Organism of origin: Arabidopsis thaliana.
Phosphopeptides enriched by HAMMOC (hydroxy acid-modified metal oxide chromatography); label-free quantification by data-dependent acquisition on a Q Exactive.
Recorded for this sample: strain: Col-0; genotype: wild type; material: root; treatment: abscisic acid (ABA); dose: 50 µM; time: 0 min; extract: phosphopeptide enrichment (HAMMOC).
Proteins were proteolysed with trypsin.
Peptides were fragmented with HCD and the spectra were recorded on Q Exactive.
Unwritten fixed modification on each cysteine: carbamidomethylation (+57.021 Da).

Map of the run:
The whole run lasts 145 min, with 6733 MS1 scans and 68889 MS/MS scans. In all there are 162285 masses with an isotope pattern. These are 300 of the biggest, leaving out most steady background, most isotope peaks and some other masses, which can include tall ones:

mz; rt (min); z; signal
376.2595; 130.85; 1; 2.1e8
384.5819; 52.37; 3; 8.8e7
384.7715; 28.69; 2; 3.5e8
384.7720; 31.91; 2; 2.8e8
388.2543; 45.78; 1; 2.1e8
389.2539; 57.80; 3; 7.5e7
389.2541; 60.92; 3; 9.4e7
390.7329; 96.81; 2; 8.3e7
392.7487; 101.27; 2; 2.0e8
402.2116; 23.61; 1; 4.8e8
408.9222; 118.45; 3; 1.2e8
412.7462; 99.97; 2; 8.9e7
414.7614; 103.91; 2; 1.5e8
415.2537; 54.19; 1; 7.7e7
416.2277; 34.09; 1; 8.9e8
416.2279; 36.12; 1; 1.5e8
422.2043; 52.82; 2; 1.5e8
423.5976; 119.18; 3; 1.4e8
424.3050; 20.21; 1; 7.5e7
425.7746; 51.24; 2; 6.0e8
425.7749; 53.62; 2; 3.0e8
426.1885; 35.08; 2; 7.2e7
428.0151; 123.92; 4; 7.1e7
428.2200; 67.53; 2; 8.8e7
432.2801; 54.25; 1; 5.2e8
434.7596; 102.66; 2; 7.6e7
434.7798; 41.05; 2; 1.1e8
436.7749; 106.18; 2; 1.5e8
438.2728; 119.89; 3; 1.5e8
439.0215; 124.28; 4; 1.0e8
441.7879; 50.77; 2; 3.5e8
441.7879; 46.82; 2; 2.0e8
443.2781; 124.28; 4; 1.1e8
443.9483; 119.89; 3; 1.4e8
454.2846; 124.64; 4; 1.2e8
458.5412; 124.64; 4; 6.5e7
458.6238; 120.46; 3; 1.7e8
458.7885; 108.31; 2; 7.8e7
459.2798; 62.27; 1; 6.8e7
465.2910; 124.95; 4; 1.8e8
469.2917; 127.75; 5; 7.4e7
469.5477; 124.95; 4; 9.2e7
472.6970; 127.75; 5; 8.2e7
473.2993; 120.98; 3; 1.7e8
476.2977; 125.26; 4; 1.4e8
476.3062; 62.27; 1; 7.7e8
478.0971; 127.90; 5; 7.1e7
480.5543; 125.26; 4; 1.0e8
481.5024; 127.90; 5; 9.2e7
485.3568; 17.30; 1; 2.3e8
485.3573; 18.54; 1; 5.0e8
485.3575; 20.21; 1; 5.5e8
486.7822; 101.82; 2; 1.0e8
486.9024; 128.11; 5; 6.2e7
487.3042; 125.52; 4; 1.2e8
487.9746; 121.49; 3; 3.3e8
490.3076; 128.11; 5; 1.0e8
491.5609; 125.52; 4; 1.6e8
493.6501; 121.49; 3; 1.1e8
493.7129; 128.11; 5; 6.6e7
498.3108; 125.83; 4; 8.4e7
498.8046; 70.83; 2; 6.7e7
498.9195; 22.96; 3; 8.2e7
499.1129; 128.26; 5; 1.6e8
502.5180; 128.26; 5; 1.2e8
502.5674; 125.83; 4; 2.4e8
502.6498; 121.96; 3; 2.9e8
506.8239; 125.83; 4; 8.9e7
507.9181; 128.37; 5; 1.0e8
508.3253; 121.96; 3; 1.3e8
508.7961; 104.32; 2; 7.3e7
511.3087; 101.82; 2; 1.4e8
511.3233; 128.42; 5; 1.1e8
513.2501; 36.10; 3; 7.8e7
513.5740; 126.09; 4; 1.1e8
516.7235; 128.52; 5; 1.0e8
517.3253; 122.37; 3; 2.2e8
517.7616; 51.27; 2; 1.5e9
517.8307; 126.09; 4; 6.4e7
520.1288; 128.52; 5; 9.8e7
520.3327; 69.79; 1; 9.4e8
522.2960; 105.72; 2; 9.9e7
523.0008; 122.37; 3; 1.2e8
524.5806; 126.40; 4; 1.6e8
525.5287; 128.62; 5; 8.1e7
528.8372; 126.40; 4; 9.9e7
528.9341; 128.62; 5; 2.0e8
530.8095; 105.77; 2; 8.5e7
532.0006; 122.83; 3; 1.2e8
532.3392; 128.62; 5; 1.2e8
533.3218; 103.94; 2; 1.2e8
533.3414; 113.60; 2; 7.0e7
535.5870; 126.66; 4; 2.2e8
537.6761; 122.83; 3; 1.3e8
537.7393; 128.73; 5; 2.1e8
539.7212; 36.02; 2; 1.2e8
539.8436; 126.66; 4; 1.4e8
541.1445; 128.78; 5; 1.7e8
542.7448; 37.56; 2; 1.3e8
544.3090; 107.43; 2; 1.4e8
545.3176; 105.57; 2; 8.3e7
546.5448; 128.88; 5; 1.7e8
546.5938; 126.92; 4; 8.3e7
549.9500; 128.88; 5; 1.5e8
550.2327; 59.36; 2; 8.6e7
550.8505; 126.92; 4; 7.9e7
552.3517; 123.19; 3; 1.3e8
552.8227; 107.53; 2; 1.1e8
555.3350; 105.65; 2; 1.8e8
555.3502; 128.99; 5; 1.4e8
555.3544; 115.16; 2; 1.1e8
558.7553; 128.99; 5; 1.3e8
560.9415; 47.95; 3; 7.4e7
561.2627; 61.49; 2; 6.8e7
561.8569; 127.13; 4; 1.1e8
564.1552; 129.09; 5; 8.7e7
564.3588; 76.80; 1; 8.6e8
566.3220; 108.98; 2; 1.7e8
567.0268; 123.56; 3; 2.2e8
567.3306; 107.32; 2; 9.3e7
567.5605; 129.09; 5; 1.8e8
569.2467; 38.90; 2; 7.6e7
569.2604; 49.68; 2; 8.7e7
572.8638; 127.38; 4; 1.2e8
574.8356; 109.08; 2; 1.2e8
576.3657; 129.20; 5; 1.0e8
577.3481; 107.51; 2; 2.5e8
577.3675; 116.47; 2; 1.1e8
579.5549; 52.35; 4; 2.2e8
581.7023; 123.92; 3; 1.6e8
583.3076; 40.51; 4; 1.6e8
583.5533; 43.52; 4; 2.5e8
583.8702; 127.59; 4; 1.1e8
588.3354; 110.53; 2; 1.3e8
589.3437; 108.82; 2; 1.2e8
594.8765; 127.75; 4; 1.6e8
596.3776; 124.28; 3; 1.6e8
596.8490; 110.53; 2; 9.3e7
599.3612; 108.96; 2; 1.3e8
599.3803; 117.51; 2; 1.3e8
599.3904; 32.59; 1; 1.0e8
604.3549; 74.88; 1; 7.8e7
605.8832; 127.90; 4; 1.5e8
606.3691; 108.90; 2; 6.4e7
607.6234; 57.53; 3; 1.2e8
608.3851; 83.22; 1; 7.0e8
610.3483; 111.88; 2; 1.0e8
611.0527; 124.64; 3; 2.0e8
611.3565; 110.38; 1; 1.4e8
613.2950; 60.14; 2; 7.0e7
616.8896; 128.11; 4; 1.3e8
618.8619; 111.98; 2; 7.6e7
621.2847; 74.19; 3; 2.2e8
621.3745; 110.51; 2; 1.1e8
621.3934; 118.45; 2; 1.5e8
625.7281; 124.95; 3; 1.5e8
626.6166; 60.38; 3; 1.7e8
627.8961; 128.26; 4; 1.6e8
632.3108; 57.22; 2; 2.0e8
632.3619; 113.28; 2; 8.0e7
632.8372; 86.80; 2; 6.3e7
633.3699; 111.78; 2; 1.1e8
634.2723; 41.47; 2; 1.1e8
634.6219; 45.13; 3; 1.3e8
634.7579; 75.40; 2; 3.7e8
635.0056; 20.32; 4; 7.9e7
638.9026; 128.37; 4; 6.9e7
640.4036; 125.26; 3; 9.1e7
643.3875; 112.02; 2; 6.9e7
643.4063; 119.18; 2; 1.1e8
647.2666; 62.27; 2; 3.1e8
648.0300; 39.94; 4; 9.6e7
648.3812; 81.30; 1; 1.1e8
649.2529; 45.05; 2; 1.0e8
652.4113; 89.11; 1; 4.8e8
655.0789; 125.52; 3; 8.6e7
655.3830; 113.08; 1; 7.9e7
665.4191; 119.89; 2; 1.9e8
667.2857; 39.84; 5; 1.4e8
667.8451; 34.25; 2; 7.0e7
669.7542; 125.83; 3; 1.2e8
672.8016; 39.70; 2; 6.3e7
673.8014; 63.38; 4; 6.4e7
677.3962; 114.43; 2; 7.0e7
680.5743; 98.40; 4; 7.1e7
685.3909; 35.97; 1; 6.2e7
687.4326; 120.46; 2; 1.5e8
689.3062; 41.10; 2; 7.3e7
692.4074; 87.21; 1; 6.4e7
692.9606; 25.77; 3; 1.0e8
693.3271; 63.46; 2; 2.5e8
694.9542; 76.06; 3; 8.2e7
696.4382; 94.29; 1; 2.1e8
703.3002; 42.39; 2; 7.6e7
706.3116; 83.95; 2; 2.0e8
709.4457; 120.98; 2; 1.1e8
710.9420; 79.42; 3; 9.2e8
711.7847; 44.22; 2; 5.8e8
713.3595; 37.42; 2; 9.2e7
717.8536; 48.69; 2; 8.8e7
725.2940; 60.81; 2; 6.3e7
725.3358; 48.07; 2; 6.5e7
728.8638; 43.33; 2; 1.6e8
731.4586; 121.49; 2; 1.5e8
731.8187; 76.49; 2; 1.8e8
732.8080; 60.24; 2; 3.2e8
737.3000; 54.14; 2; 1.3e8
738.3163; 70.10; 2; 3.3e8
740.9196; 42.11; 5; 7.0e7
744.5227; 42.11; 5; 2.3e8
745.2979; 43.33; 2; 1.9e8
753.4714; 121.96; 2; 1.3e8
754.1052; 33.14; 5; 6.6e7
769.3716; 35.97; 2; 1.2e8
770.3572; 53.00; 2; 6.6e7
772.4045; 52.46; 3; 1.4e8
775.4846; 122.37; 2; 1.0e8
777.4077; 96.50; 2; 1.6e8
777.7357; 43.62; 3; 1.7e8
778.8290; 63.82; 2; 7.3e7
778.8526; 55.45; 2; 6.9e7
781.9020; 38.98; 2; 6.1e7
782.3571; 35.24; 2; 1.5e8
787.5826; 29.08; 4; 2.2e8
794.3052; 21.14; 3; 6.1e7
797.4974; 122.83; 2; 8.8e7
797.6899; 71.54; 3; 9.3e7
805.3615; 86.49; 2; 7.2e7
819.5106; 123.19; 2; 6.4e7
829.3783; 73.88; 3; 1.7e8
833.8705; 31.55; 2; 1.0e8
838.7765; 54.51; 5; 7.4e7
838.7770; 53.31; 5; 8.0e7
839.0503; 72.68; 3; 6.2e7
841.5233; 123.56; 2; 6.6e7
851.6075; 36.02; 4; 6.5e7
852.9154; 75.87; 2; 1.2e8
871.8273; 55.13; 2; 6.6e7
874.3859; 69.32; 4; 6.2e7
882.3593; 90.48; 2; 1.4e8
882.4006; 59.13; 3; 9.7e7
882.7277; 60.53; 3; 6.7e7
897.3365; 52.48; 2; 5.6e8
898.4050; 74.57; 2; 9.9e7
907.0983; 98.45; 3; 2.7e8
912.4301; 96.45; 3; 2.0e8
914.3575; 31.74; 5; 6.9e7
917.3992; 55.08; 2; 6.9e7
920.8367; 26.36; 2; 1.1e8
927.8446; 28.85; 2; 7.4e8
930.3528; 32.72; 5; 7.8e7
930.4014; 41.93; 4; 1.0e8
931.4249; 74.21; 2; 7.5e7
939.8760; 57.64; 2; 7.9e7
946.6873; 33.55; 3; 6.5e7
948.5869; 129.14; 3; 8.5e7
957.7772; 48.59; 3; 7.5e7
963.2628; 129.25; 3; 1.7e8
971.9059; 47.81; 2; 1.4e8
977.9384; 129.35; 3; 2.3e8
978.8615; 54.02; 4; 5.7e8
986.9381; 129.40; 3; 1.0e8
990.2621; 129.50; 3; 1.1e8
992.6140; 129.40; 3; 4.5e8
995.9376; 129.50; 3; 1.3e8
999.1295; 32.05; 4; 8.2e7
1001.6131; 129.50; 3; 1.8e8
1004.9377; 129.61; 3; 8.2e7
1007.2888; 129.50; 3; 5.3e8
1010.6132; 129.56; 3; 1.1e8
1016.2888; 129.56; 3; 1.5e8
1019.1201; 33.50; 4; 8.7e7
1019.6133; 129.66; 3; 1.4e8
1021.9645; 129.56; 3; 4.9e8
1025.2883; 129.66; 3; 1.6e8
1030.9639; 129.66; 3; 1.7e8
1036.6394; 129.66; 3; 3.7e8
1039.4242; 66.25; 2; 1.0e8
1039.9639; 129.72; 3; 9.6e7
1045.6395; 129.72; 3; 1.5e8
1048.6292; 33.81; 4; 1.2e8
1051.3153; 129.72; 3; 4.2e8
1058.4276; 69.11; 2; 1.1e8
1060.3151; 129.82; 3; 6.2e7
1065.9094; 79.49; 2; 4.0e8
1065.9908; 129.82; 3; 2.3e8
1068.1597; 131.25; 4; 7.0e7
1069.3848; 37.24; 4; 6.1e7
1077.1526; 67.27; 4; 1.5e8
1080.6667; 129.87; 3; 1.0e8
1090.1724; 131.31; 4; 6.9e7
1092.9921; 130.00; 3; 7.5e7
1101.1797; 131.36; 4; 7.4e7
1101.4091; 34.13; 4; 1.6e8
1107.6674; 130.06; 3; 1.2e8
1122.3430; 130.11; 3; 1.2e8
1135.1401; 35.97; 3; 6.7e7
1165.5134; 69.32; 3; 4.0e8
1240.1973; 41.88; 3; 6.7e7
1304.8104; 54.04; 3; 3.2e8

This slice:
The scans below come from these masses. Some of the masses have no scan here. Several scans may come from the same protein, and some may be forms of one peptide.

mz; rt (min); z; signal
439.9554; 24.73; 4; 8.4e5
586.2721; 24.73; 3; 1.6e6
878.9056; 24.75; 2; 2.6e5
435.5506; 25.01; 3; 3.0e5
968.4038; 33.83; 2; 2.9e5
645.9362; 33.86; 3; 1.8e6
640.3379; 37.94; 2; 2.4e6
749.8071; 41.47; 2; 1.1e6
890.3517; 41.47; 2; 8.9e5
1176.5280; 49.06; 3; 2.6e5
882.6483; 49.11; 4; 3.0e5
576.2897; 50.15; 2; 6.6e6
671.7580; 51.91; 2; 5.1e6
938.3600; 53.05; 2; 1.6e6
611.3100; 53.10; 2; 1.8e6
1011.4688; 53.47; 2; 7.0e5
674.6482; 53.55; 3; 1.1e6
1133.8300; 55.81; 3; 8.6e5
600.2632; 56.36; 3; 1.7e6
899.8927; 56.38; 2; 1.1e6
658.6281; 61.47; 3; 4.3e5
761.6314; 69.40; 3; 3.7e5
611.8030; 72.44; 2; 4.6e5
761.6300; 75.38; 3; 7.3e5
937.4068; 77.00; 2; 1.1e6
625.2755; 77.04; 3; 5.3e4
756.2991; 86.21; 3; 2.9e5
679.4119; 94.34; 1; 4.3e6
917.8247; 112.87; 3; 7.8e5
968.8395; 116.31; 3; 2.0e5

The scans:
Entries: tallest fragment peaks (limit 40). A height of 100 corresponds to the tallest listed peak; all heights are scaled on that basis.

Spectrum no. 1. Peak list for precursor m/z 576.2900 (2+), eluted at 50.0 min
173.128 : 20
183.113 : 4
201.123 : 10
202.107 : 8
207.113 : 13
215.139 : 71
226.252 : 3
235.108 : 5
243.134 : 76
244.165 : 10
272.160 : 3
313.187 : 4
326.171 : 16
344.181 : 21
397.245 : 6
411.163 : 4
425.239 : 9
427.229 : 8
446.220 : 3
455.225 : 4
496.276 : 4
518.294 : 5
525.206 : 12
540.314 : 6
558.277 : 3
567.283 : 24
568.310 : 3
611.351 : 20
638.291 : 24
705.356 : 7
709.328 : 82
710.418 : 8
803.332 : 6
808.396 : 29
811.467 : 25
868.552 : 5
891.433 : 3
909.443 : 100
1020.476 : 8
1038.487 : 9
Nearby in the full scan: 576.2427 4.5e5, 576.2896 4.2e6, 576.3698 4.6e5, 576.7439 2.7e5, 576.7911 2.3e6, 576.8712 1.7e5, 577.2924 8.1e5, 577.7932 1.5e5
Interpreted peaks: 173.13: internal TV-CO, 183.11: internal TV-H2O, 201.12: internal TV, 215.14: a2+, 243.13: b2+, 244.17: y2+, 272.16: internal TVA, 313.19: y3-H3PO4+, 326.17: b3-H2O+, 344.18: b3+, 411.16: y3+, 425.24: b4-H2O+, 427.23: y4-H3PO4+, 446.22: y8-H2O++, 455.23: y8++, 496.28: b5-H2O+, 525.21: y4+, 540.31: y5-H3PO4+, 567.28: p-H2O++, 611.35: y6-H3PO4+, 638.29: y5+, 709.33: y6+, 710.42: y7-H3PO4+, 808.40: y7+, 811.47: y8-H3PO4+, 891.43: y8-H2O+, 909.44: y8+, 1020.48: y9-H2O+, 1038.49: y9+
Ranked matches:
#1 LETVALNS[Phospho]PK | 99%
Source protein: Filament-like plant protein 7 (Q9LT80)

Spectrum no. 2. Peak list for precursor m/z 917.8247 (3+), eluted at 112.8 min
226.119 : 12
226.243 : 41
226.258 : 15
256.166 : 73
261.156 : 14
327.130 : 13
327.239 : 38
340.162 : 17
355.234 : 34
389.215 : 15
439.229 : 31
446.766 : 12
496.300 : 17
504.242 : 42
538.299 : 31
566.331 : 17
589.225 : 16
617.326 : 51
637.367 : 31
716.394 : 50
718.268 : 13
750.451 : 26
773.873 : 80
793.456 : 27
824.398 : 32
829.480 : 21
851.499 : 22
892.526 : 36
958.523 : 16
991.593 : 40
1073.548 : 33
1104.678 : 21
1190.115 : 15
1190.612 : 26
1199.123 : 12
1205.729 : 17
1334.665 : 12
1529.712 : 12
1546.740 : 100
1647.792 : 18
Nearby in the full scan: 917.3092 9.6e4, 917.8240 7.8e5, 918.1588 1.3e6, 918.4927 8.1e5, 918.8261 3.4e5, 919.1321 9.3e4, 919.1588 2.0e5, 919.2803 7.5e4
Interpreted peaks: 226.12: internal PQ, 256.17: b3+, 261.16: y2+, 327.13: internal PDN, 327.24: a4+, 340.16: internal PQN, 355.23: b4+, 389.22: y3+, 439.23: internal VPQN, 504.24: y4+, 538.30: internal PQNVV, 589.23: internal PDNFD, 617.33: y5+, 637.37: internal PQNVVV, 716.39: y6+, 718.27: internal PDNFDE, 773.87: y13++, 793.46: b8+, 824.40: y14++, 829.48: y7+, 892.53: b9+, 958.52: y8+, 991.59: b10+, 1073.55: y9+, 1104.68: b11+, 1190.12: y21-H2O++, 1190.61: y21-NH3++, 1199.12: y21++, 1205.73: b12+, 1334.67: y11+, 1529.71: y13-NH3+, 1546.74: y13+, 1647.79: y14+
Ranked matches:
#1 LAAVPQNVVVLTPDNFDEIVLDQNK | 99%
Source protein: Protein disulfide-isomerase like 2-1 (PDIL2-1, O22263)

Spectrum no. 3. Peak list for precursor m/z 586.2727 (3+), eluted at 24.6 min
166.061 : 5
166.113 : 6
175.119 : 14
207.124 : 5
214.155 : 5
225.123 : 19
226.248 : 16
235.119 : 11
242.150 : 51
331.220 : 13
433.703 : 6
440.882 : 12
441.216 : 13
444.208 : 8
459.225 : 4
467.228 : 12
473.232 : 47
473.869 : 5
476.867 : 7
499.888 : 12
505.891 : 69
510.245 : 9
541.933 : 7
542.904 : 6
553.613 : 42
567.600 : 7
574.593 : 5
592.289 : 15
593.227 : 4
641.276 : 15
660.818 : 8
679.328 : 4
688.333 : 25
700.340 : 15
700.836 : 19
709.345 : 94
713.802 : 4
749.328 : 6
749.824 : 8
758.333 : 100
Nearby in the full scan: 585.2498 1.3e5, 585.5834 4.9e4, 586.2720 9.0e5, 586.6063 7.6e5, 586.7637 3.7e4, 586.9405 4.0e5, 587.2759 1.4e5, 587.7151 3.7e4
Interpreted peaks: 166.11: y2++, 175.12: y1+, 207.12: internal PH-CO, 214.16: a2+, 225.12: b2-NH3+, 235.12: internal PH, 242.15: b2+, 331.22: y2+, 433.70: y6++, 505.89: y12+++, 553.61: p-H3PO4+++, 592.29: y10-H3PO4++, 641.28: y10++, 660.82: y11-H3PO4++, 709.35: y12-H3PO4++, 713.80: b12++, 749.33: y12-H2O++, 749.82: y12-NH3++, 758.33: y12++
Ranked matches:
#1 LQPHGGWDRS[Phospho]PDRR | 90%
Source protein: RRM domain-containing protein (At5g19960, A0A654G2T6)

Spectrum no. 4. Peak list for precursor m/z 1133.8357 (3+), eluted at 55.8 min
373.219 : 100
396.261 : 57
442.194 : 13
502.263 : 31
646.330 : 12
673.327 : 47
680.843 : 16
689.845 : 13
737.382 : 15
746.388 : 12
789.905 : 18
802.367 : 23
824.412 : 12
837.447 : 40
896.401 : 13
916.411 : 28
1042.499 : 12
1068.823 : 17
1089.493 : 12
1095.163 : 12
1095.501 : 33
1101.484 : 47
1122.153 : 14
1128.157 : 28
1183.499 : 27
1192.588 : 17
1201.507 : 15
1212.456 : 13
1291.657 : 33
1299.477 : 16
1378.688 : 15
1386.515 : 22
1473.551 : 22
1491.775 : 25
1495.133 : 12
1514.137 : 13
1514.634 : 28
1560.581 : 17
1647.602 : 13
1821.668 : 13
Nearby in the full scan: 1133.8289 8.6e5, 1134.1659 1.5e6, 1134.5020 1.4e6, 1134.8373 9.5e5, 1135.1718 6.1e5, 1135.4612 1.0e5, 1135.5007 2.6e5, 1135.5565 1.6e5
Interpreted peaks: 373.22: y3+, 396.26: b4+, 442.19: internal PQSE, 502.26: y4+, 646.33: b12++, 673.33: y6+, 680.84: b13-H2O++, 689.85: b13++, 737.38: b14-H2O++, 746.39: b14++, 789.91: b15++, 802.37: y7+, 824.41: b16-H2O++, 837.45: b8+, 916.41: y8+, 1128.16: p-NH3+++, 1192.59: b11+, 1201.51: y11-H3PO4+, 1212.46: y10+, 1291.66: b12+, 1299.48: y11+, 1378.69: b13+, 1386.52: y12+, 1473.55: y13+, 1491.78: b14+, 1514.14: b29++, 1514.63: b29++ iso1, 1560.58: y14+, 1647.60: y15+, 1821.67: y17+
Ranked matches:
#1 KAPVPQSEPEEVSLSSSSSSSSS[Phospho]ENEGNEPTR | 85%
#2 other | 15%
Source protein: HVA22-like protein i (HVA22I, Q8LE10)

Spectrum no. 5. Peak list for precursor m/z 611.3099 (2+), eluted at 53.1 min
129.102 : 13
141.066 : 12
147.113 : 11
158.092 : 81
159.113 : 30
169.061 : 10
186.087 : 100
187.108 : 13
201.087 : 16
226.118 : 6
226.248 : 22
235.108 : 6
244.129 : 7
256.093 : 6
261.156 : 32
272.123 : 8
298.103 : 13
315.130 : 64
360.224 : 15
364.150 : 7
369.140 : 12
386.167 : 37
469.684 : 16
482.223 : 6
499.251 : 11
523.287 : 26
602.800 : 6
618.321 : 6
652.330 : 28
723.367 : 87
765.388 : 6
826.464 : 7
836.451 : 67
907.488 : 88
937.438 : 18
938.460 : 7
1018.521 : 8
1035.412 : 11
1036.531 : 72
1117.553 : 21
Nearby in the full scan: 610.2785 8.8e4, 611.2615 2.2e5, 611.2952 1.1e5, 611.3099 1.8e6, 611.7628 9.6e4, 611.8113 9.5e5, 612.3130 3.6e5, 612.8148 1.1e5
Interpreted peaks: 129.10: y1-H2O+, 147.11: y1+, 158.09: a2+, 169.06: b2-NH3+, 186.09: b2+, 201.09: internal AE, 244.13: y2-NH3+, 261.16: y2+, 272.12: internal AEA, 298.10: b3-NH3+, 315.13: b3+, 360.22: y3+, 364.15: internal AEY, 369.14: b4-NH3+, 386.17: b4+, 482.22: b5-NH3+, 499.25: b5+, 523.29: y4+, 602.80: p-NH3++, 652.33: y5+, 723.37: y6+, 836.45: y7+, 907.49: y8+, 1018.52: y9-H2O+, 1036.53: y9+
Ranked matches:
#1 NAEALAEYVNK | 99%
Source protein: Protein disulfide-isomerase like 2-1 (PDIL2-1, O22263)

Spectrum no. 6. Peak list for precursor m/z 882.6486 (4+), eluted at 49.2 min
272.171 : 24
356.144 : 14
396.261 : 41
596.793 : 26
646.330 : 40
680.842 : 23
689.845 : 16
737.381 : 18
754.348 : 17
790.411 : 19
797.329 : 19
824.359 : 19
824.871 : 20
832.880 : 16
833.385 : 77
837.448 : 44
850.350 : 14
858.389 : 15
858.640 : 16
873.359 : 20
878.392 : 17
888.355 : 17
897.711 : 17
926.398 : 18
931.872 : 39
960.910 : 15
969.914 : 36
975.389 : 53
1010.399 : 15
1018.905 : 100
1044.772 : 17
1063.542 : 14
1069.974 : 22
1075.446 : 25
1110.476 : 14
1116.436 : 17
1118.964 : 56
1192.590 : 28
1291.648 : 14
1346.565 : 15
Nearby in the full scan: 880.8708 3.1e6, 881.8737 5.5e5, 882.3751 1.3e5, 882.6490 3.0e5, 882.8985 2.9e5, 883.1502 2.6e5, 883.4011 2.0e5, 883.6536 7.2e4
Interpreted peaks: 356.14: internal EPE, 396.26: b4+, 596.79: b11++, 646.33: b12++, 680.84: b13-H2O++, 689.85: b13++, 737.38: b14-H2O++, 824.36: y6+, 837.45: b8+, 878.39: p-NH3++++, 888.36: y16++, 897.71: y25+++, 926.40: y18-H3PO4++, 931.87: y17++, 969.91: y19-H3PO4++, 975.39: y18++, 1010.40: y19-NH3++, 1018.91: y19++, 1044.77: y29+++, 1063.54: b10+, 1069.97: y21-H3PO4++, 1075.45: y20++, 1118.96: y21++, 1192.59: b11+, 1291.65: b12+
Ranked matches:
#1 KAPVPQSEPEEVSLSSSSSSSSSENEGNEPT[Phospho]RK | 30%
#2 KAPVPQSEPEEVSLSSSSSSSSS[Phospho]ENEGNEPTRK | 15%
#3 KAPVPQSEPEEVSLSSSSSSS[Phospho]SSENEGNEPTRK | 10%
#4 KAPVPQSEPEEVSLSSSSSSSS[Phospho]SENEGNEPTRK | 10%
#5 other | 35%
Source protein: HVA22-like protein i (HVA22I, Q8LE10), if the peptide is right

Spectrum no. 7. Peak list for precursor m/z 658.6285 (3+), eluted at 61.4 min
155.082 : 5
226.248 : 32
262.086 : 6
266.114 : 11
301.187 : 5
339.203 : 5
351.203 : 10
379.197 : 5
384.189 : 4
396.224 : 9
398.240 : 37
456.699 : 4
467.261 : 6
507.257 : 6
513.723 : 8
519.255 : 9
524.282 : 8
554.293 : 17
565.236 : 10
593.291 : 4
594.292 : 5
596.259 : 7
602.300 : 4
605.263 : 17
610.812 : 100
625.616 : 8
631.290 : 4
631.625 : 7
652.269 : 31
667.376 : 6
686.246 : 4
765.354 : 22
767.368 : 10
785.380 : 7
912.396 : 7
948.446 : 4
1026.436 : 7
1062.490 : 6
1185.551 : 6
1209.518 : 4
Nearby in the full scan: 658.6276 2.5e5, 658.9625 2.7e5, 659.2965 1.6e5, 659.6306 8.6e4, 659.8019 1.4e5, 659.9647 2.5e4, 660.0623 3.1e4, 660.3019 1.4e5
Interpreted peaks: 155.08: internal GP, 262.09: internal NM[Oxidation], 266.11: b3-NH3+, 301.19: y3+, 339.20: internal PLQ, 379.20: b4-NH3+, 396.22: b4+, 398.24: y4+, 456.70: y8++, 467.26: y5-H3PO4+, 507.26: b5-NH3+, 513.72: y9++, 524.28: b5+, 554.29: y6-H3PO4+, 565.24: y5+, 594.29: b6-NH3+, 652.27: y6+, 667.38: y7-H3PO4+, 765.35: y7+, 767.37: b8-H2O+, 785.38: b8+, 912.40: y8+, 948.45: b9+, 1026.44: y9+, 1062.49: b10+, 1209.52: b11+
Ranked matches:
#1 QGPLQSSSYNM[Oxidation]LSS[Phospho]PPGK | 98%
Source protein: Mediator of RNA polymerase II transcription subunit 14 (MED14, Q9SR02)

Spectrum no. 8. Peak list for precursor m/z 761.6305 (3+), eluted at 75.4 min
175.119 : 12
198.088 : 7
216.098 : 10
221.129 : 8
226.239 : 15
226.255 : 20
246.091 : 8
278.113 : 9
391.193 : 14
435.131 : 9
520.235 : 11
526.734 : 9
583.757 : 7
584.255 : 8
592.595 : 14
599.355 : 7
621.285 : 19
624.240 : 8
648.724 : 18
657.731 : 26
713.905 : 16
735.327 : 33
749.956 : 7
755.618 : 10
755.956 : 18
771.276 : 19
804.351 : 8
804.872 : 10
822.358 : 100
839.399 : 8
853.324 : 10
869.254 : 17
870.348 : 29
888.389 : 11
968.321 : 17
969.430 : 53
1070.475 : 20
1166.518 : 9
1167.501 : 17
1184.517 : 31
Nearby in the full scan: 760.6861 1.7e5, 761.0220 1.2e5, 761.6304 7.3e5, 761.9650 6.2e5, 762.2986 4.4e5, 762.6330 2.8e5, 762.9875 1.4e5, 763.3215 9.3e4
Interpreted peaks: 175.12: y1+, 198.09: internal NT-H2O, 216.10: internal NT, 246.09: internal MN, 278.11: b2+, 391.19: y3+, 520.24: y4+, 526.73: y9-H2O++, 583.76: y10-H2O++, 584.26: y10-NH3++, 621.29: y5+, 624.24: b5-H3PO4+, 735.33: y6+, 755.62: p-H2O+++, 755.96: p-NH3+++, 771.28: b6-H3PO4+, 804.35: y7-H2O+, 822.36: y7+, 869.25: b6+, 870.35: b7-H3PO4+, 968.32: b7+, 969.43: y8+, 1070.48: y9+, 1167.50: y10-NH3+, 1184.52: y10+
Ranked matches:
#1 YNS[Phospho]NYM[Oxidation]VMNTFSNTESER | 99%
Source protein: Sulfhydryl oxidase 1 (QSOX1, Q8W4J3)

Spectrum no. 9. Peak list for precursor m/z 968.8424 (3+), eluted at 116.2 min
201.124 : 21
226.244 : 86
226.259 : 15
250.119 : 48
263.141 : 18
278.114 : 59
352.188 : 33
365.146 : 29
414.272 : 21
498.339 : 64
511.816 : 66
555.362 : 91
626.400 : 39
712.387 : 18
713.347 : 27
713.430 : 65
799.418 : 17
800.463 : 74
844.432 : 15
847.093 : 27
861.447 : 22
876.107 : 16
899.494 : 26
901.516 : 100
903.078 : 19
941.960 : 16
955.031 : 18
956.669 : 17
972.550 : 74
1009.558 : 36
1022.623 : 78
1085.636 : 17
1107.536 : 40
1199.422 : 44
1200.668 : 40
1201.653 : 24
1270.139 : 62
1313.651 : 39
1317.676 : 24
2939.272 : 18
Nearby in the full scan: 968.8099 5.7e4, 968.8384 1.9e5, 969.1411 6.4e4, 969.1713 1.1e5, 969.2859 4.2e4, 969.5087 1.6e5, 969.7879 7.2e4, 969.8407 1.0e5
Interpreted peaks: 201.12: internal VT, 498.34: y4+, 555.36: y5+, 626.40: y6+, 712.39: b7-H2O+, 713.43: y7+, 799.42: b8-H3PO4+, 800.46: y8+, 899.49: y18++, 901.52: y9+, 972.55: y10+, 1009.56: b10-H3PO4+, 1085.64: y11+, 1107.54: b10+, 1200.67: y12+, 1317.68: b12+
Ranked matches:
#1 LVTESSLS[Phospho]PLPLSQTADLATSSAGPLLR | 40%
#2 LVTES[Phospho]SLSPLPLSQTADLATSSAGPLLR | 20%
#3 LVTESS[Phospho]LSPLPLSQTADLATSSAGPLLR | 20%
#4 LVT[Phospho]ESSLSPLPLSQTADLATSSAGPLLR | 10%
Source protein: Mediator of RNA polymerase II transcription subunit 14 (MED14, Q9SR02)

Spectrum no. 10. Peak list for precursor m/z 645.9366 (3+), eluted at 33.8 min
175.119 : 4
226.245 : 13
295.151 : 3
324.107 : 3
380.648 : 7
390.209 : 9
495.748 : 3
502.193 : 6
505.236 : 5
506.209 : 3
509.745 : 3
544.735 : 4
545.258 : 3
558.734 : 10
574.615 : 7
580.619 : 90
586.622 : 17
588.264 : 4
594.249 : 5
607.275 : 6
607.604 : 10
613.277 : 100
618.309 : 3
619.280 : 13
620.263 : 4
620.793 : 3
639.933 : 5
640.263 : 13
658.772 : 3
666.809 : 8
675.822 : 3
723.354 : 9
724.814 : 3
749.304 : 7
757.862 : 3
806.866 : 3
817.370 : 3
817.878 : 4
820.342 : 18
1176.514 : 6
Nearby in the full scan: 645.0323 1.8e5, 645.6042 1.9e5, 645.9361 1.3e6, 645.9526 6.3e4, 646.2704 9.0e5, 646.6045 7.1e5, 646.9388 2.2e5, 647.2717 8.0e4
Interpreted peaks: 175.12: y1+, 324.11: b2+, 380.65: b5++, 390.21: y3+, 502.19: b7++, 505.24: y4+, 506.21: b4-H3PO4+, 509.75: b8-H3PO4++, 558.73: b8++, 594.25: b9++, 613.28: p-H3PO4+++, 620.26: y5+, 639.93: p-H2O+++, 640.26: p-NH3+++, 658.77: b10++, 666.81: y11++, 723.35: y12++, 724.81: b12-H3PO4++, 749.30: y6+, 757.86: y13-H3PO4++, 820.34: y7+, 1176.51: y10+
Ranked matches:
#1 RS[Phospho]S[Phospho]LRENIAEDDTNR | 99%
Source protein: Filament-like plant protein 7 (Q9LT80)

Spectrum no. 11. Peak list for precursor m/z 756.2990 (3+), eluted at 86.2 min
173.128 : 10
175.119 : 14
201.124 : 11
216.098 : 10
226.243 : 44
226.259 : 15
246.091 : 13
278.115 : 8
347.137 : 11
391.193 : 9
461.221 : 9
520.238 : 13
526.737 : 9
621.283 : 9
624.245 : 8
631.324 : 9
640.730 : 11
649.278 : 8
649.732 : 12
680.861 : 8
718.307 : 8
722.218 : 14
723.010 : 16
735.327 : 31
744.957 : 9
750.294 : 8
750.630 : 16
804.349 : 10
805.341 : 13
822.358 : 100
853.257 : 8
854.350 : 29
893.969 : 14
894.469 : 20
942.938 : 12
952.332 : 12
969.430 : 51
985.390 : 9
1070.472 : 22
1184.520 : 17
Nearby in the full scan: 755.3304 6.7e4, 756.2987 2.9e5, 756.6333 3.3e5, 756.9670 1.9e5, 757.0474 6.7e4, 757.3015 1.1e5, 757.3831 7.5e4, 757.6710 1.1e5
Relative to scan 8, this peptide measures about 15.99 Da lighter. Recurring here: that scan's y3+, y4+, y5+, y6+, y7+, y8+, y9+ and y10+. Shifted by that mass: scan 8's b6+ to 853.26, b7+ to 952.33.
Interpreted peaks: 175.12: y1+, 216.10: internal NT, 246.09: internal MN, 278.12: b2+, 347.14: b3-H3PO4+, 391.19: y3+, 520.24: y4+, 526.74: y9-H2O++, 621.28: y5+, 624.25: b5-H3PO4+, 649.28: y11-H2O++, 718.31: y6-NH3+, 722.22: b5+, 735.33: y6+, 750.29: p-H2O+++, 750.63: p-NH3+++, 804.35: y7-H2O+, 805.34: y7-NH3+, 822.36: y7+, 853.26: b6+, 854.35: b7-H3PO4+, 952.33: b7+, 969.43: y8+, 985.39: b8-H3PO4+, 1070.47: y9+, 1184.52: y10+
Ranked matches:
#1 YNS[Phospho]NYMVMNTFSNTESER | 99%
Source protein: Sulfhydryl oxidase 1 (QSOX1, Q8W4J3)

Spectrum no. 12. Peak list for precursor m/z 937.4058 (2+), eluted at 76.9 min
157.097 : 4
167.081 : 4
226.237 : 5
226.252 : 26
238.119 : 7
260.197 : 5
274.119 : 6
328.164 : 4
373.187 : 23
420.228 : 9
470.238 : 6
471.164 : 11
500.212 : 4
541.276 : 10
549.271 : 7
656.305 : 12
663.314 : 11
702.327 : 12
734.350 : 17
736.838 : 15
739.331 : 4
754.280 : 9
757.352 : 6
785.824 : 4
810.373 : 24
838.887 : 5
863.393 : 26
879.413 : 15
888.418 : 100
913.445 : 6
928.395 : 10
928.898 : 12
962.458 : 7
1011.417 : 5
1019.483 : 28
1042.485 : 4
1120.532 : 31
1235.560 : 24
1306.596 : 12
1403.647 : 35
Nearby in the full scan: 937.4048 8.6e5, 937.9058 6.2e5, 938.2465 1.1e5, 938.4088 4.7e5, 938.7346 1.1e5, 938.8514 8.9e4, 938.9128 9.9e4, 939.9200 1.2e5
Interpreted peaks: 157.10: b2+, 260.20: y2+, 373.19: b4-H3PO4+, 420.23: y3+, 470.24: b5-H3PO4+, 471.16: b4+, 541.28: b6-H3PO4+, 549.27: y4+, 656.31: b7-H3PO4+, 663.31: y5+, 702.33: y13++, 734.35: y6+, 736.84: y14-H3PO4++, 754.28: b7+, 757.35: b8-H3PO4+, 785.82: y14++, 810.37: y15-H3PO4++, 838.89: y16-H3PO4++, 863.39: y7+, 888.42: p-H3PO4++, 913.45: b10-H3PO4+, 928.40: p-H2O++, 928.90: p-NH3++, 962.46: y8+, 1011.42: b10+, 1019.48: y9+, 1042.49: b11-H3PO4+, 1120.53: y10+, 1235.56: y11+, 1306.60: y12+, 1403.65: y13+
Ranked matches:
#1 VGFS[Phospho]PADTGVEANECIK | 99%
Source protein: Histone acetyltransferase type B catalytic subunit (HAG2, Q9FJT8)

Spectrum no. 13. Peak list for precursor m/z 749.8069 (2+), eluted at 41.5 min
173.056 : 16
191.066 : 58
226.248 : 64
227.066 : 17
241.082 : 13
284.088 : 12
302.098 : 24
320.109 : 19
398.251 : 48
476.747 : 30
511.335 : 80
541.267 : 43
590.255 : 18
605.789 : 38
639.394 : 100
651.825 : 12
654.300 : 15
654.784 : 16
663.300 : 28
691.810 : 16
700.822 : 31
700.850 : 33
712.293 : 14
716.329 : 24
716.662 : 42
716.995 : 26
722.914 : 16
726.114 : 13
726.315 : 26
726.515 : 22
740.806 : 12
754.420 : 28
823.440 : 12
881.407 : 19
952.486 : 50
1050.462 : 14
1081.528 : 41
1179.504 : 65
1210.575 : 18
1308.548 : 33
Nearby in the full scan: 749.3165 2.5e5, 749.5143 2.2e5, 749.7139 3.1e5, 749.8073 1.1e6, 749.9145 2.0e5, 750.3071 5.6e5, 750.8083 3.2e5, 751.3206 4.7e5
Interpreted peaks: 173.06: y2-H2O+, 191.07: y2+, 302.10: y3-H2O+, 320.11: y3+, 398.25: b4+, 476.75: b9-H3PO4++, 511.34: b5+, 541.27: b10-H3PO4++, 590.26: b10++, 605.79: b11-H3PO4++, 639.39: b6+, 663.30: b12-H3PO4++, 700.82: p-H3PO4++, 712.29: b12++, 740.81: p-H2O++, 754.42: b7+, 823.44: b8-H3PO4+, 952.49: b9-H3PO4+, 1050.46: b9+, 1081.53: b10-H3PO4+, 1179.50: b10+, 1210.58: b11-H3PO4+, 1308.55: b11+
Ranked matches:
#1 RGALLQDS[Phospho]EEEDG | 99%
Source protein: Uncharacterized protein (Q9LVN4)

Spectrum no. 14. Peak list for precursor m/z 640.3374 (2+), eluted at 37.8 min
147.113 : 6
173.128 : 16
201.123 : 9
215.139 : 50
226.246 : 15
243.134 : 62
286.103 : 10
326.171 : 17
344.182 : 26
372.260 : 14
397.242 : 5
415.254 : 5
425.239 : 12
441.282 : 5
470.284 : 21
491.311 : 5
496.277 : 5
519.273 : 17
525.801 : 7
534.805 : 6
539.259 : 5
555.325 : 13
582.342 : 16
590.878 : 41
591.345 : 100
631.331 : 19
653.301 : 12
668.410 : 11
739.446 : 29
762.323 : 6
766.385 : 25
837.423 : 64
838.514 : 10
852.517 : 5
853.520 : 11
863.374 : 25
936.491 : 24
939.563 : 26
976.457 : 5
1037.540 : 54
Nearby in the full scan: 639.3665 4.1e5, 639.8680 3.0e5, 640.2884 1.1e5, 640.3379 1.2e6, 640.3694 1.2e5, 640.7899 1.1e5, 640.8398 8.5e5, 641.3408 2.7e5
Compared with scan 1, the neutral mass is about 128.09 Da heavier. Shared peaks include scan 1's b2+ and b3+. Moved by the same mass: that scan's y2+ to 372.26 (y3+ here), y3+ to 539.26 (y4+ here), y4+ to 653.30 (y5+ here), y5+ to 766.39 (y6+ here), y6+ to 837.42 (y7+ here).
Interpreted peaks: 147.11: y1+, 173.13: internal TV-CO, 201.12: internal TV, 215.14: a2+, 243.13: b2+, 326.17: b3-H2O+, 344.18: b3+, 372.26: y3+, 425.24: b4-H2O+, 441.28: y4-H3PO4+, 470.28: y9-H3PO4++, 496.28: b5-H2O+, 519.27: y9++, 534.81: y10-H3PO4++, 539.26: y4+, 555.33: y5-H3PO4+, 591.35: p-H3PO4++, 631.33: p-H2O++, 653.30: y5+, 668.41: y6-H3PO4+, 739.45: y7-H3PO4+, 766.39: y6+, 837.42: y7+, 838.51: y8-H3PO4+, 936.49: y8+, 939.56: y9-H3PO4+, 1037.54: y9+
Ranked matches:
#1 LETVALNS[Phospho]PKK | 99%
Source protein: Filament-like plant protein 7 (Q9LT80)

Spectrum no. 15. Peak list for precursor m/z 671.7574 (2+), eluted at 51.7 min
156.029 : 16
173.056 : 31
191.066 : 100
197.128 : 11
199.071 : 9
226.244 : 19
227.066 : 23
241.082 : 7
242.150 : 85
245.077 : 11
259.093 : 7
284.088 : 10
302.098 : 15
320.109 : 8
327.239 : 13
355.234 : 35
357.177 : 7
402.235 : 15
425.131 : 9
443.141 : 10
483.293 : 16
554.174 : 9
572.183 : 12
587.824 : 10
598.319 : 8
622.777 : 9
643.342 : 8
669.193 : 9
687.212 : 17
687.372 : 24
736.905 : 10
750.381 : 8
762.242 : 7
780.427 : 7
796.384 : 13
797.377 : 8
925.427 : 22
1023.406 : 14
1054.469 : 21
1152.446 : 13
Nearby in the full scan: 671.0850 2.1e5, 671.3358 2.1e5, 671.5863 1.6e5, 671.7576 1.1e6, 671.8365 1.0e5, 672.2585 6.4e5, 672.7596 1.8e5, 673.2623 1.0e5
Against scan 13, the neutral mass is about 156.10 Da lighter. Shared peaks include that scan's y2+ and y3+. Moved by the same mass: scan 13's b4+ to 242.15 (b3+ here), b5+ to 355.23 (b4+ here), b6+ to 483.29 (b5+ here), b7+ to 598.32 (b6+ here), b10+ to 1023.41 (b9+ here).
Interpreted peaks: 173.06: y2-H2O+, 191.07: y2+, 227.07: internal ED-H2O, 241.08: internal EE-H2O, 242.15: b3+, 245.08: internal ED, 259.09: internal EE, 302.10: y3-H2O+, 320.11: y3+, 327.24: a4+, 355.23: b4+, 357.18: internal LQD, 483.29: b5+, 598.32: b6+, 762.24: y7-H3PO4+, 796.38: b8-H3PO4+, 925.43: b9-H3PO4+, 1023.41: b9+, 1054.47: b10-H3PO4+, 1152.45: b10+
Ranked matches:
#1 GALLQDS[Phospho]EEEDG | 99%
Source protein: Uncharacterized protein (Q9LVN4)

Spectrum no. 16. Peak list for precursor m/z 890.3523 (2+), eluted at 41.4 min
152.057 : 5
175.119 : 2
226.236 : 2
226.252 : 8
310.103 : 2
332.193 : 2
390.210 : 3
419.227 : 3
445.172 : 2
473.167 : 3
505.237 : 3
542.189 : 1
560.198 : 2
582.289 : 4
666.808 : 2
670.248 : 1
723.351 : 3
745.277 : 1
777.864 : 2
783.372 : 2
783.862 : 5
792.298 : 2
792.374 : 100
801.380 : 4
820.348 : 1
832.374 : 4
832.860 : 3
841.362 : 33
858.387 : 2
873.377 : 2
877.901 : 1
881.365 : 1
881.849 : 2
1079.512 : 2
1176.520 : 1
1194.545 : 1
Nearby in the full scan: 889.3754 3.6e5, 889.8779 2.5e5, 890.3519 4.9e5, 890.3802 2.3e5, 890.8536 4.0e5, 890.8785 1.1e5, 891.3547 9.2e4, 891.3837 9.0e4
Relative to scan 10, the neutral mass is about 156.10 Da lighter. Recurring here: that scan's y1+, y3+, y4+, y7+, y10+, y11++ and y12++.
Interpreted peaks: 175.12: y1+, 390.21: y3+, 505.24: y4+, 666.81: y11++, 723.35: y12++, 820.35: y7+, 841.36: p-H3PO4++, 881.85: p-NH3++, 1176.52: y10+
Ranked matches:
#1 S[Phospho]S[Phospho]LRENIAEDDTNR | 99%
Source protein: Filament-like plant protein 7 (Q9LT80)

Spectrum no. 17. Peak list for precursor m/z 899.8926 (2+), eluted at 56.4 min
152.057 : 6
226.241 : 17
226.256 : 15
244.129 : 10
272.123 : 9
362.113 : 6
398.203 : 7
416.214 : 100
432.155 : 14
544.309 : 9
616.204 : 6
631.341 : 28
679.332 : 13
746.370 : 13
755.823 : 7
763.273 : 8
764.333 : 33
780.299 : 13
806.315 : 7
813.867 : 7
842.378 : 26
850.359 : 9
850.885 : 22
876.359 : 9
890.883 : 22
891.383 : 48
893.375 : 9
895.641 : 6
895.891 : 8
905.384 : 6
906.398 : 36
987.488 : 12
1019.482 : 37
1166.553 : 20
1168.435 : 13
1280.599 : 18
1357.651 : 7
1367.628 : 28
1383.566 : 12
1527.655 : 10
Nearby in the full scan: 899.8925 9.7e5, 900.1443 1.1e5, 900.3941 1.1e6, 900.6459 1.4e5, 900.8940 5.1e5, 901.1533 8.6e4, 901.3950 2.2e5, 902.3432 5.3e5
Interpreted peaks: 244.13: a3+, 272.12: b3+, 362.11: internal CSN, 398.20: y4-H2O+, 416.21: y4+, 432.16: b4+, 544.31: y5+, 616.20: b6-NH3+, 631.34: y6+, 746.37: y7+, 755.82: y13-NH3++, 763.27: b7-NH3+, 764.33: y13++, 780.30: b7+, 813.87: y14++, 842.38: y15++, 876.36: b8-NH3+, 890.88: p-H2O++, 891.38: p-NH3++, 893.38: b8+, 906.40: y8+, 1019.48: y9+, 1166.55: y10+, 1168.44: b10+, 1280.60: y11+, 1367.63: y12+, 1383.57: b12+, 1527.66: y13+
Ranked matches:
#1 N[Deamidated]GVCSNFLCDSKPGDK | 99%
Source protein: Ferredoxin--NADP reductase, root isozyme 2, chloroplastic (RFNR2, Q9S9P8)

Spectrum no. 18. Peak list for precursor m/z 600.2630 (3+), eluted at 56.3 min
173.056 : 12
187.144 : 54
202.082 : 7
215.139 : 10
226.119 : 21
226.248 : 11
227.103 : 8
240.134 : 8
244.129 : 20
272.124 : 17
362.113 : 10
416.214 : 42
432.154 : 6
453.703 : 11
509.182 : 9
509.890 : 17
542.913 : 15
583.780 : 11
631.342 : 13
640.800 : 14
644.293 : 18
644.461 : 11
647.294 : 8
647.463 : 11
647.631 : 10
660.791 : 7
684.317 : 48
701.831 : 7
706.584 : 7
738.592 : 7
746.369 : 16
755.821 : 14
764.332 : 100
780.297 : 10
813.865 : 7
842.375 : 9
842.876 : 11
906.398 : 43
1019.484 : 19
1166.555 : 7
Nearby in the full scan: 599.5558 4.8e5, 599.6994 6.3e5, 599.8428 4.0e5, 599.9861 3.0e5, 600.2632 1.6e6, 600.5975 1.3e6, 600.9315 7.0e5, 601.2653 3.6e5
The same neutral mass as scan 17, in a different charge state and at about the same time. Shared peaks include scan 17's y6+, y7+, y8+, y9+, y10+, y13++, y14++ and y15++.
Interpreted peaks: 173.06: b2+, 202.08: internal SN, 244.13: a3+, 272.12: b3+, 362.11: internal CSN, 416.21: y4+, 432.15: b4+, 453.70: y8++, 509.18: internal CSNF, 509.89: y13+++, 542.91: y14+++, 583.78: y10++, 631.34: y6+, 640.80: y11++, 684.32: y12++, 746.37: y7+, 755.82: y13-NH3++, 764.33: y13++, 780.30: b7+, 813.87: y14++, 842.38: y15++, 842.88: y15++ iso1, 906.40: y8+, 1019.48: y9+, 1166.56: y10+
Ranked matches:
#1 N[Deamidated]GVCSNFLCDSKPGDK | 98%
Source protein: Ferredoxin--NADP reductase, root isozyme 2, chloroplastic (RFNR2, Q9S9P8)

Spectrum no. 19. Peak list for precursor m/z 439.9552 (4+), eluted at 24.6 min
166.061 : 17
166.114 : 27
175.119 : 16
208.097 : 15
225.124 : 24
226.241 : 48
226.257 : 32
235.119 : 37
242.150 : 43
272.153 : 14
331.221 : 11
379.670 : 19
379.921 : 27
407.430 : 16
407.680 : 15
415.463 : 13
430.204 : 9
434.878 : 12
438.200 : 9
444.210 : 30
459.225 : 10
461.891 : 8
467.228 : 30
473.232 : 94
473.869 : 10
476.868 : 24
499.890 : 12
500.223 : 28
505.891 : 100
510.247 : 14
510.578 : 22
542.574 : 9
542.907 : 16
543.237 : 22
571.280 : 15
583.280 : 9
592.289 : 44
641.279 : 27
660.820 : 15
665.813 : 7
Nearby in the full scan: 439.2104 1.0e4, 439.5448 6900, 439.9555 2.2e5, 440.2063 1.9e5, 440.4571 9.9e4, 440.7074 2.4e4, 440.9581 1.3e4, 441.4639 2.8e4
Same neutral mass as scan 3, in a different charge state and at about the same time. The peaks in common include that scan's b2+, y1+, y2+, y2++, y10++ and y12+++.
Interpreted peaks: 166.11: y2++, 175.12: y1+, 225.12: b2-NH3+, 242.15: b2+, 272.15: y4++, 331.22: y2+, 379.67: y12++++, 379.92: y12++++ iso1, 415.46: p-H3PO4++++, 505.89: y12+++, 592.29: y10-H3PO4++, 641.28: y10++, 660.82: y11-H3PO4++
Ranked matches:
#1 LQPHGGWDRS[Phospho]PDRR | 90%
Source protein: RRM domain-containing protein (At5g19960, A0A654G2T6)

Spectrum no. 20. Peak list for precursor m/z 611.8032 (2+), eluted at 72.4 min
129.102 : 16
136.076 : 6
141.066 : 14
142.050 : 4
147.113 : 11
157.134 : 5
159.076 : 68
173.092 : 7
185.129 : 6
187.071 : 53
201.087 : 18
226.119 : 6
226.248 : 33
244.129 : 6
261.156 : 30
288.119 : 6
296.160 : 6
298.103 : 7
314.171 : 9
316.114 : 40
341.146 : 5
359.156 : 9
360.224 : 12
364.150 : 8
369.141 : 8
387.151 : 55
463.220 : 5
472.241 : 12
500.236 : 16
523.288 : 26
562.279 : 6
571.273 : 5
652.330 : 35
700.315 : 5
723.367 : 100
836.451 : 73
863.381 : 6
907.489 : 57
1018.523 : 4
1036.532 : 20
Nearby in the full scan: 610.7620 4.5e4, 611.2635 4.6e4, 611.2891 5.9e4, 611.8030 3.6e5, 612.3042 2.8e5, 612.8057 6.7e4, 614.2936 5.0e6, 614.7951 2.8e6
Compared with scan 5, this peptide measures about 0.99 Da heavier. The peaks in common include scan 5's y2+, y3+, y4+, y5+, y6+, y7+, y8+ and y9+. Shifted by that mass: that scan's b2+ to 187.07, b3+ to 316.11, b4+ to 387.15, b5+ to 500.24.
Interpreted peaks: 129.10: y1-H2O+, 136.08: imm(Y), 147.11: y1+, 157.13: internal AL-CO, 159.08: a2+, 173.09: internal AE-CO, 185.13: internal AL, 187.07: b2+, 201.09: internal AE, 244.13: y2-NH3+, 261.16: y2+, 288.12: a3+, 296.16: internal EAL-H2O, 298.10: b3-H2O+, 314.17: internal EAL, 316.11: b3+, 359.16: a4+, 360.22: y3+, 364.15: internal AEY, 369.14: b4-H2O+, 387.15: b4+, 463.22: internal AEYV, 472.24: a5+, 500.24: b5+, 523.29: y4+, 571.27: b6+, 652.33: y5+, 700.32: b7+, 723.37: y6+, 836.45: y7+, 863.38: b8+, 907.49: y8+, 1018.52: y9-H2O+, 1036.53: y9+
Ranked matches:
#1 N[Deamidated]AEALAEYVNK | 99%
Source protein: Protein disulfide-isomerase like 2-1 (PDIL2-1, O22263)

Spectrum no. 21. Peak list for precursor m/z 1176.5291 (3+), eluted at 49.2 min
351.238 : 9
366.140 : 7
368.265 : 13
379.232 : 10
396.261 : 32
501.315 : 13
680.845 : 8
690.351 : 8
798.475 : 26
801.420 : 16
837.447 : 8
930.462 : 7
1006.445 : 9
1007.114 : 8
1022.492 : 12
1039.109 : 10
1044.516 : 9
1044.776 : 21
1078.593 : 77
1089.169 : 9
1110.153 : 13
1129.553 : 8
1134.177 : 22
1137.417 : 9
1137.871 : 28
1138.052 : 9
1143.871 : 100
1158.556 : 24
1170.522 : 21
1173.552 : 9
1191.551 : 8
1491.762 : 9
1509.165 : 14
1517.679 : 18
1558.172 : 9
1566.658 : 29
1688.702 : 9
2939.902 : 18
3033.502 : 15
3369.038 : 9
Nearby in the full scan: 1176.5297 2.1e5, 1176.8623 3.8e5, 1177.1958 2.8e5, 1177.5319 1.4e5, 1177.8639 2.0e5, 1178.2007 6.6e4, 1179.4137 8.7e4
Interpreted peaks: 368.27: a4+, 379.23: b4-NH3+, 396.26: b4+, 501.32: y4+, 680.85: b13-H2O++, 801.42: y7+, 837.45: b8+, 930.46: y8+, 1044.52: y9+, 1110.15: y31+++, 1143.87: p-H3PO4+++, 1170.52: p-H2O+++, 1173.55: y10+, 1491.76: b14+, 1517.68: y29-H3PO4++, 1566.66: y29++
Ranked matches:
#1 KAPVPQSEPEEVSLSSSSSSSSS[Phospho]ENEGNEPTRK | 15%
#2 KAPVPQSEPEEVSLSSSSSSS[Phospho]SSENEGNEPTRK | 15%
#3 KAPVPQSEPEEVSLSSSSSS[Phospho]SSSENEGNEPTRK | 10%
#4 KAPVPQSEPEEVSLSSSSSSSS[Phospho]SENEGNEPTRK | 10%
#5 other | 50%
Source protein: HVA22-like protein i (HVA22I, Q8LE10), if the peptide is right

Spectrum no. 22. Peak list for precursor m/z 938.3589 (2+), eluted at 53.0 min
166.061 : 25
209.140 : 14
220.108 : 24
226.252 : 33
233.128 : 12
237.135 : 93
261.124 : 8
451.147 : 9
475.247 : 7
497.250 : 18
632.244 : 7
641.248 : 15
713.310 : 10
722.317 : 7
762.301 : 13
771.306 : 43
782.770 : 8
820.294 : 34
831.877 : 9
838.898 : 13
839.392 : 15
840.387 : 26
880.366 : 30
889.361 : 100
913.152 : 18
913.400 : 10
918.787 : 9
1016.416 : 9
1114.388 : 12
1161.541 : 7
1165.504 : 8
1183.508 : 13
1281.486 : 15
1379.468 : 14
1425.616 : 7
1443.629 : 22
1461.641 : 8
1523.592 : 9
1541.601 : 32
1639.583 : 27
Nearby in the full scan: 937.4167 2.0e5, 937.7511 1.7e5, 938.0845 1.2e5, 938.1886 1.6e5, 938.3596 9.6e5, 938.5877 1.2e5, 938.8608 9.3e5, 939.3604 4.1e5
Interpreted peaks: 209.14: a2+, 233.13: internal PY-CO, 237.14: b2+, 261.12: internal PY, 497.25: b4+, 641.25: y12-H3PO4++, 771.31: y14-H3PO4++, 820.29: y14++, 1281.49: y12-H3PO4+, 1379.47: y12+, 1541.60: y14-H3PO4+, 1639.58: y14+
Ranked matches:
#1 VHPYPSS[Phospho]EAGS[Phospho]EGGWR | 25%
#2 VHPYPS[Phospho]S[Phospho]EAGSEGGWR | 20%
#3 VHPYPS[Phospho]SEAGS[Phospho]EGGWR | 10%
#4 other | 45%
Source protein: Cellulose synthase A catalytic subunit 7 [UDP-forming] (CESA7, Q9SWW6), if the peptide is right

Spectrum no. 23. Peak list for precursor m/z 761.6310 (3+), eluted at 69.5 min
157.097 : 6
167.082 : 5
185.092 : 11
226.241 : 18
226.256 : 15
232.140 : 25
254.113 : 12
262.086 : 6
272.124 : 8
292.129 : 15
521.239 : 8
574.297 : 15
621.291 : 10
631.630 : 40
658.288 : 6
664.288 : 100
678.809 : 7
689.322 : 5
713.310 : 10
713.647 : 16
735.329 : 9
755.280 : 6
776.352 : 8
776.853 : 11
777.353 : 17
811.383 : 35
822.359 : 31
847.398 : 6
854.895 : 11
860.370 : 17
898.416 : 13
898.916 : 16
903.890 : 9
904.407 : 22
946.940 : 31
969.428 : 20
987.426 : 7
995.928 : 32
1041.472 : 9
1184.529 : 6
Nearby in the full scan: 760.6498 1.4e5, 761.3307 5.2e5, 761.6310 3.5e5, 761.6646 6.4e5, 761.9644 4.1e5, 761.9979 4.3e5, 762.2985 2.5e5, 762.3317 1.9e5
The same precursor as scan 8, but 6 min earlier. A modification may sit on another residue here, which would move the fragments between the two sites. The peaks in common include that scan's y5+, y6+, y7+, y8+ and y10+.
Interpreted peaks: 621.29: y5+, 735.33: y6+, 755.28: b6-H3PO4+, 822.36: y7+, 969.43: y8+, 1184.53: y10+
Ranked matches:
#1 YNS[Phospho]NYMVM[Oxidation]NTFSNTESER | 65%
#2 YNS[Phospho]NYM[Oxidation]VMNTFSNTESER | 15%
#3 YNSNY[Phospho]MVM[Oxidation]NTFSNTESER | 5%
Source protein: Sulfhydryl oxidase 1 (QSOX1, Q8W4J3)

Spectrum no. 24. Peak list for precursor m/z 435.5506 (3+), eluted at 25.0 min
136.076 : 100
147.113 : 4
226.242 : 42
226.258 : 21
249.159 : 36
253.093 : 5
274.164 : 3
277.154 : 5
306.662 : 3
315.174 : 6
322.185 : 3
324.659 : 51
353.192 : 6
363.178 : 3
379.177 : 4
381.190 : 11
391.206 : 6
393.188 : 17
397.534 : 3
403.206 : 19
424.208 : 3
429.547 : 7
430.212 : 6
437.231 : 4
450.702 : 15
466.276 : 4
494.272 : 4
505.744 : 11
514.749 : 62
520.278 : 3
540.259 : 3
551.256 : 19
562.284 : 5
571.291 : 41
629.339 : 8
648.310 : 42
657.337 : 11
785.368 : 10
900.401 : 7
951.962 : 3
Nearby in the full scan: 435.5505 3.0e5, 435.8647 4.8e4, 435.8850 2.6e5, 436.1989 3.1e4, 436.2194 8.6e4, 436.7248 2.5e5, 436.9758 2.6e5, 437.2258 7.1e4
Interpreted peaks: 136.08: imm(Y), 249.16: a2+, 253.09: internal DH, 277.15: b2+, 322.19: y2+, 324.66: y5++, 381.19: internal KDH, 393.19: y6++, 429.55: p-H2O+++, 450.70: y7++, 494.27: internal LKDH, 505.74: y8-H2O++, 514.75: y8++, 520.28: b4+, 551.26: y4+, 562.28: y9-H2O++, 571.29: y9++, 629.34: a5+, 648.31: y5+, 657.34: b5+, 785.37: y6+, 900.40: y7+
Ranked matches:
#1 YLKDHPDNFR | 99%
Source protein: Ferredoxin--NADP reductase, root isozyme 2, chloroplastic (RFNR2, Q9S9P8)

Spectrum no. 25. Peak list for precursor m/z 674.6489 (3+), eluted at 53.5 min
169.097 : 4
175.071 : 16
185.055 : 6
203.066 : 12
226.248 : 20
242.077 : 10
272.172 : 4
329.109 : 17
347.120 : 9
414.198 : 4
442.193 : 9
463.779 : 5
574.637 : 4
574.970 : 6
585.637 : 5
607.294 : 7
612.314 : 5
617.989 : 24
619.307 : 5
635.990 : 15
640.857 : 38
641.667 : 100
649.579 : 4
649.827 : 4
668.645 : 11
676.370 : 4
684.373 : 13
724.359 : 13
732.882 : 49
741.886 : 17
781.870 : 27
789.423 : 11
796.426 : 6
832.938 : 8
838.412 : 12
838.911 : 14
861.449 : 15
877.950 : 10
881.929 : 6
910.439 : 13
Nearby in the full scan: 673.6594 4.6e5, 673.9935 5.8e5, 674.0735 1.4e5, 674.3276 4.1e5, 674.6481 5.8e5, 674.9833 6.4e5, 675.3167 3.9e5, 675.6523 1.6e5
Interpreted peaks: 175.07: a2+, 185.06: b2-H2O+, 203.07: b2+, 242.08: b3-H2O+, 272.17: y2+, 329.11: b4-H2O+, 347.12: b4+, 442.19: b5-H2O+, 463.78: y8++, 607.29: y16+++, 640.86: y11++, 668.65: p-H2O+++, 724.36: y12++, 732.88: y13-H3PO4++, 781.87: y13++, 789.42: y14-H3PO4++, 832.94: y15-H3PO4++, 838.41: y14++, 838.91: y14++ iso1, 861.45: y16-H3PO4++, 881.93: y15++, 910.44: y16++
Ranked matches:
#1 DSGSIDS[Phospho]PQEQGLTVRPR | 90%
Source protein: hypothetical protein (AT9943_LOCUS17093, A0A7G2F231)

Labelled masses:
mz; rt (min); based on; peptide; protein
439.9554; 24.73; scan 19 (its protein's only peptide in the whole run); LQPHGGWDRS[Phospho]PDRR; RRM domain-containing protein (A0A654G2T6) (rests on one peptide)
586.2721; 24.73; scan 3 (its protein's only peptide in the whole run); LQPHGGWDRS[Phospho]PDRR; RRM domain-containing protein (A0A654G2T6) (rests on one peptide)
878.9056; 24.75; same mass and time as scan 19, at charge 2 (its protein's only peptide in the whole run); LQPHGGWDRS[Phospho]PDRR; RRM domain-containing protein (A0A654G2T6) (rests on one peptide)
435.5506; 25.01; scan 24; YLKDHPDNFR; RFNR2
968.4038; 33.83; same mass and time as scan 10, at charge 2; RS[Phospho]S[Phospho]LRENIAEDDTNR; Filament-like plant protein 7 (Q9LT80)
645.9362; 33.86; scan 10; RS[Phospho]S[Phospho]LRENIAEDDTNR; Filament-like plant protein 7 (Q9LT80)
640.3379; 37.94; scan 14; LETVALNS[Phospho]PKK; Filament-like plant protein 7 (Q9LT80)
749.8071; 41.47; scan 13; RGALLQDS[Phospho]EEEDG; Uncharacterized protein (Q9LVN4)
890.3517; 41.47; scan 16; S[Phospho]S[Phospho]LRENIAEDDTNR; Filament-like plant protein 7 (Q9LT80)
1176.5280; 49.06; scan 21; KAPVPQSEPEEVSLSSSSSSSSS[Phospho]ENEGNEPTRK (only a guess); HVA22I, if the peptide is right
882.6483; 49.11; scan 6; KAPVPQSEPEEVSLSSSSSSSSSENEGNEPT[Phospho]RK (only a guess); HVA22I, if the peptide is right
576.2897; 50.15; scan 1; LETVALNS[Phospho]PK; Filament-like plant protein 7 (Q9LT80)
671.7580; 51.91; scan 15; GALLQDS[Phospho]EEEDG; Uncharacterized protein (Q9LVN4)
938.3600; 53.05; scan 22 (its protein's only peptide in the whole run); VHPYPSS[Phospho]EAGS[Phospho]EGGWR (only a guess); CESA7, if the peptide is right (rests on one peptide)
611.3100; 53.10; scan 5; NAEALAEYVNK; PDIL2-1
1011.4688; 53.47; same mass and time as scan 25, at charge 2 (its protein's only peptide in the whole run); DSGSIDS[Phospho]PQEQGLTVRPR; hypothetical protein (A0A7G2F231) (rests on one peptide)
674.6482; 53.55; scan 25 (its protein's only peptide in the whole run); DSGSIDS[Phospho]PQEQGLTVRPR; hypothetical protein (A0A7G2F231) (rests on one peptide)
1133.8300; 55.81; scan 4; KAPVPQSEPEEVSLSSSSSSSSS[Phospho]ENEGNEPTR; HVA22I
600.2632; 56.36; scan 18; N[Deamidated]GVCSNFLCDSKPGDK; RFNR2
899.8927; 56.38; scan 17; N[Deamidated]GVCSNFLCDSKPGDK; RFNR2
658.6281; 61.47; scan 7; QGPLQSSSYNM[Oxidation]LSS[Phospho]PPGK; MED14
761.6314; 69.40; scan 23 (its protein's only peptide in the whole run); YNS[Phospho]NYMVM[Oxidation]NTFSNTESER (site uncertain); QSOX1 (rests on one peptide)
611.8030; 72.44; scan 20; N[Deamidated]AEALAEYVNK; PDIL2-1
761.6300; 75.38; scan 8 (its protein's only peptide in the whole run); YNS[Phospho]NYM[Oxidation]VMNTFSNTESER; QSOX1 (rests on one peptide)
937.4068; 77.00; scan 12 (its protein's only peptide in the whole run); VGFS[Phospho]PADTGVEANECIK; HAG2 (rests on one peptide)
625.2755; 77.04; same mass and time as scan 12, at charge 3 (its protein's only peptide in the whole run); VGFS[Phospho]PADTGVEANECIK; HAG2 (rests on one peptide)
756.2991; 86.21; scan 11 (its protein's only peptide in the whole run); YNS[Phospho]NYMVMNTFSNTESER; QSOX1 (rests on one peptide)
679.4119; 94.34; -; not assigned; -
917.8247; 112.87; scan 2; LAAVPQNVVVLTPDNFDEIVLDQNK; PDIL2-1
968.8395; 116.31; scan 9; LVTESSLS[Phospho]PLPLSQTADLATSSAGPLLR (site uncertain); MED14

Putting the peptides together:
- Scans 1, 10, 14 and 16: 4 peptides of Filament-like plant protein 7 (Q9LT80). These scans cover residues 62-72 and 641-655 of its 714 residues.
- Scans 2, 5 and 20: 2 peptides of Protein disulfide-isomerase like 2-1 (PDIL2-1, O22263). These scans cover residues 118-128 and 136-160 of its 361 residues.
- Scans 7 and 9: 2 peptides of Mediator of RNA polymerase II transcription subunit 14 (MED14, Q9SR02). These scans cover residues 690-707 and 744-771 of its 1703 residues.
- Scans 13 and 15: 2 peptides of Uncharacterized protein (Q9LVN4). These scans cover residues 233-245 of its 245 residues.
- Scans 17, 18 and 24: 2 peptides of Ferredoxin--NADP reductase, root isozyme 2, chloroplastic (RFNR2, Q9S9P8). These scans cover residues 197-212 and 288-297 of its 382 residues.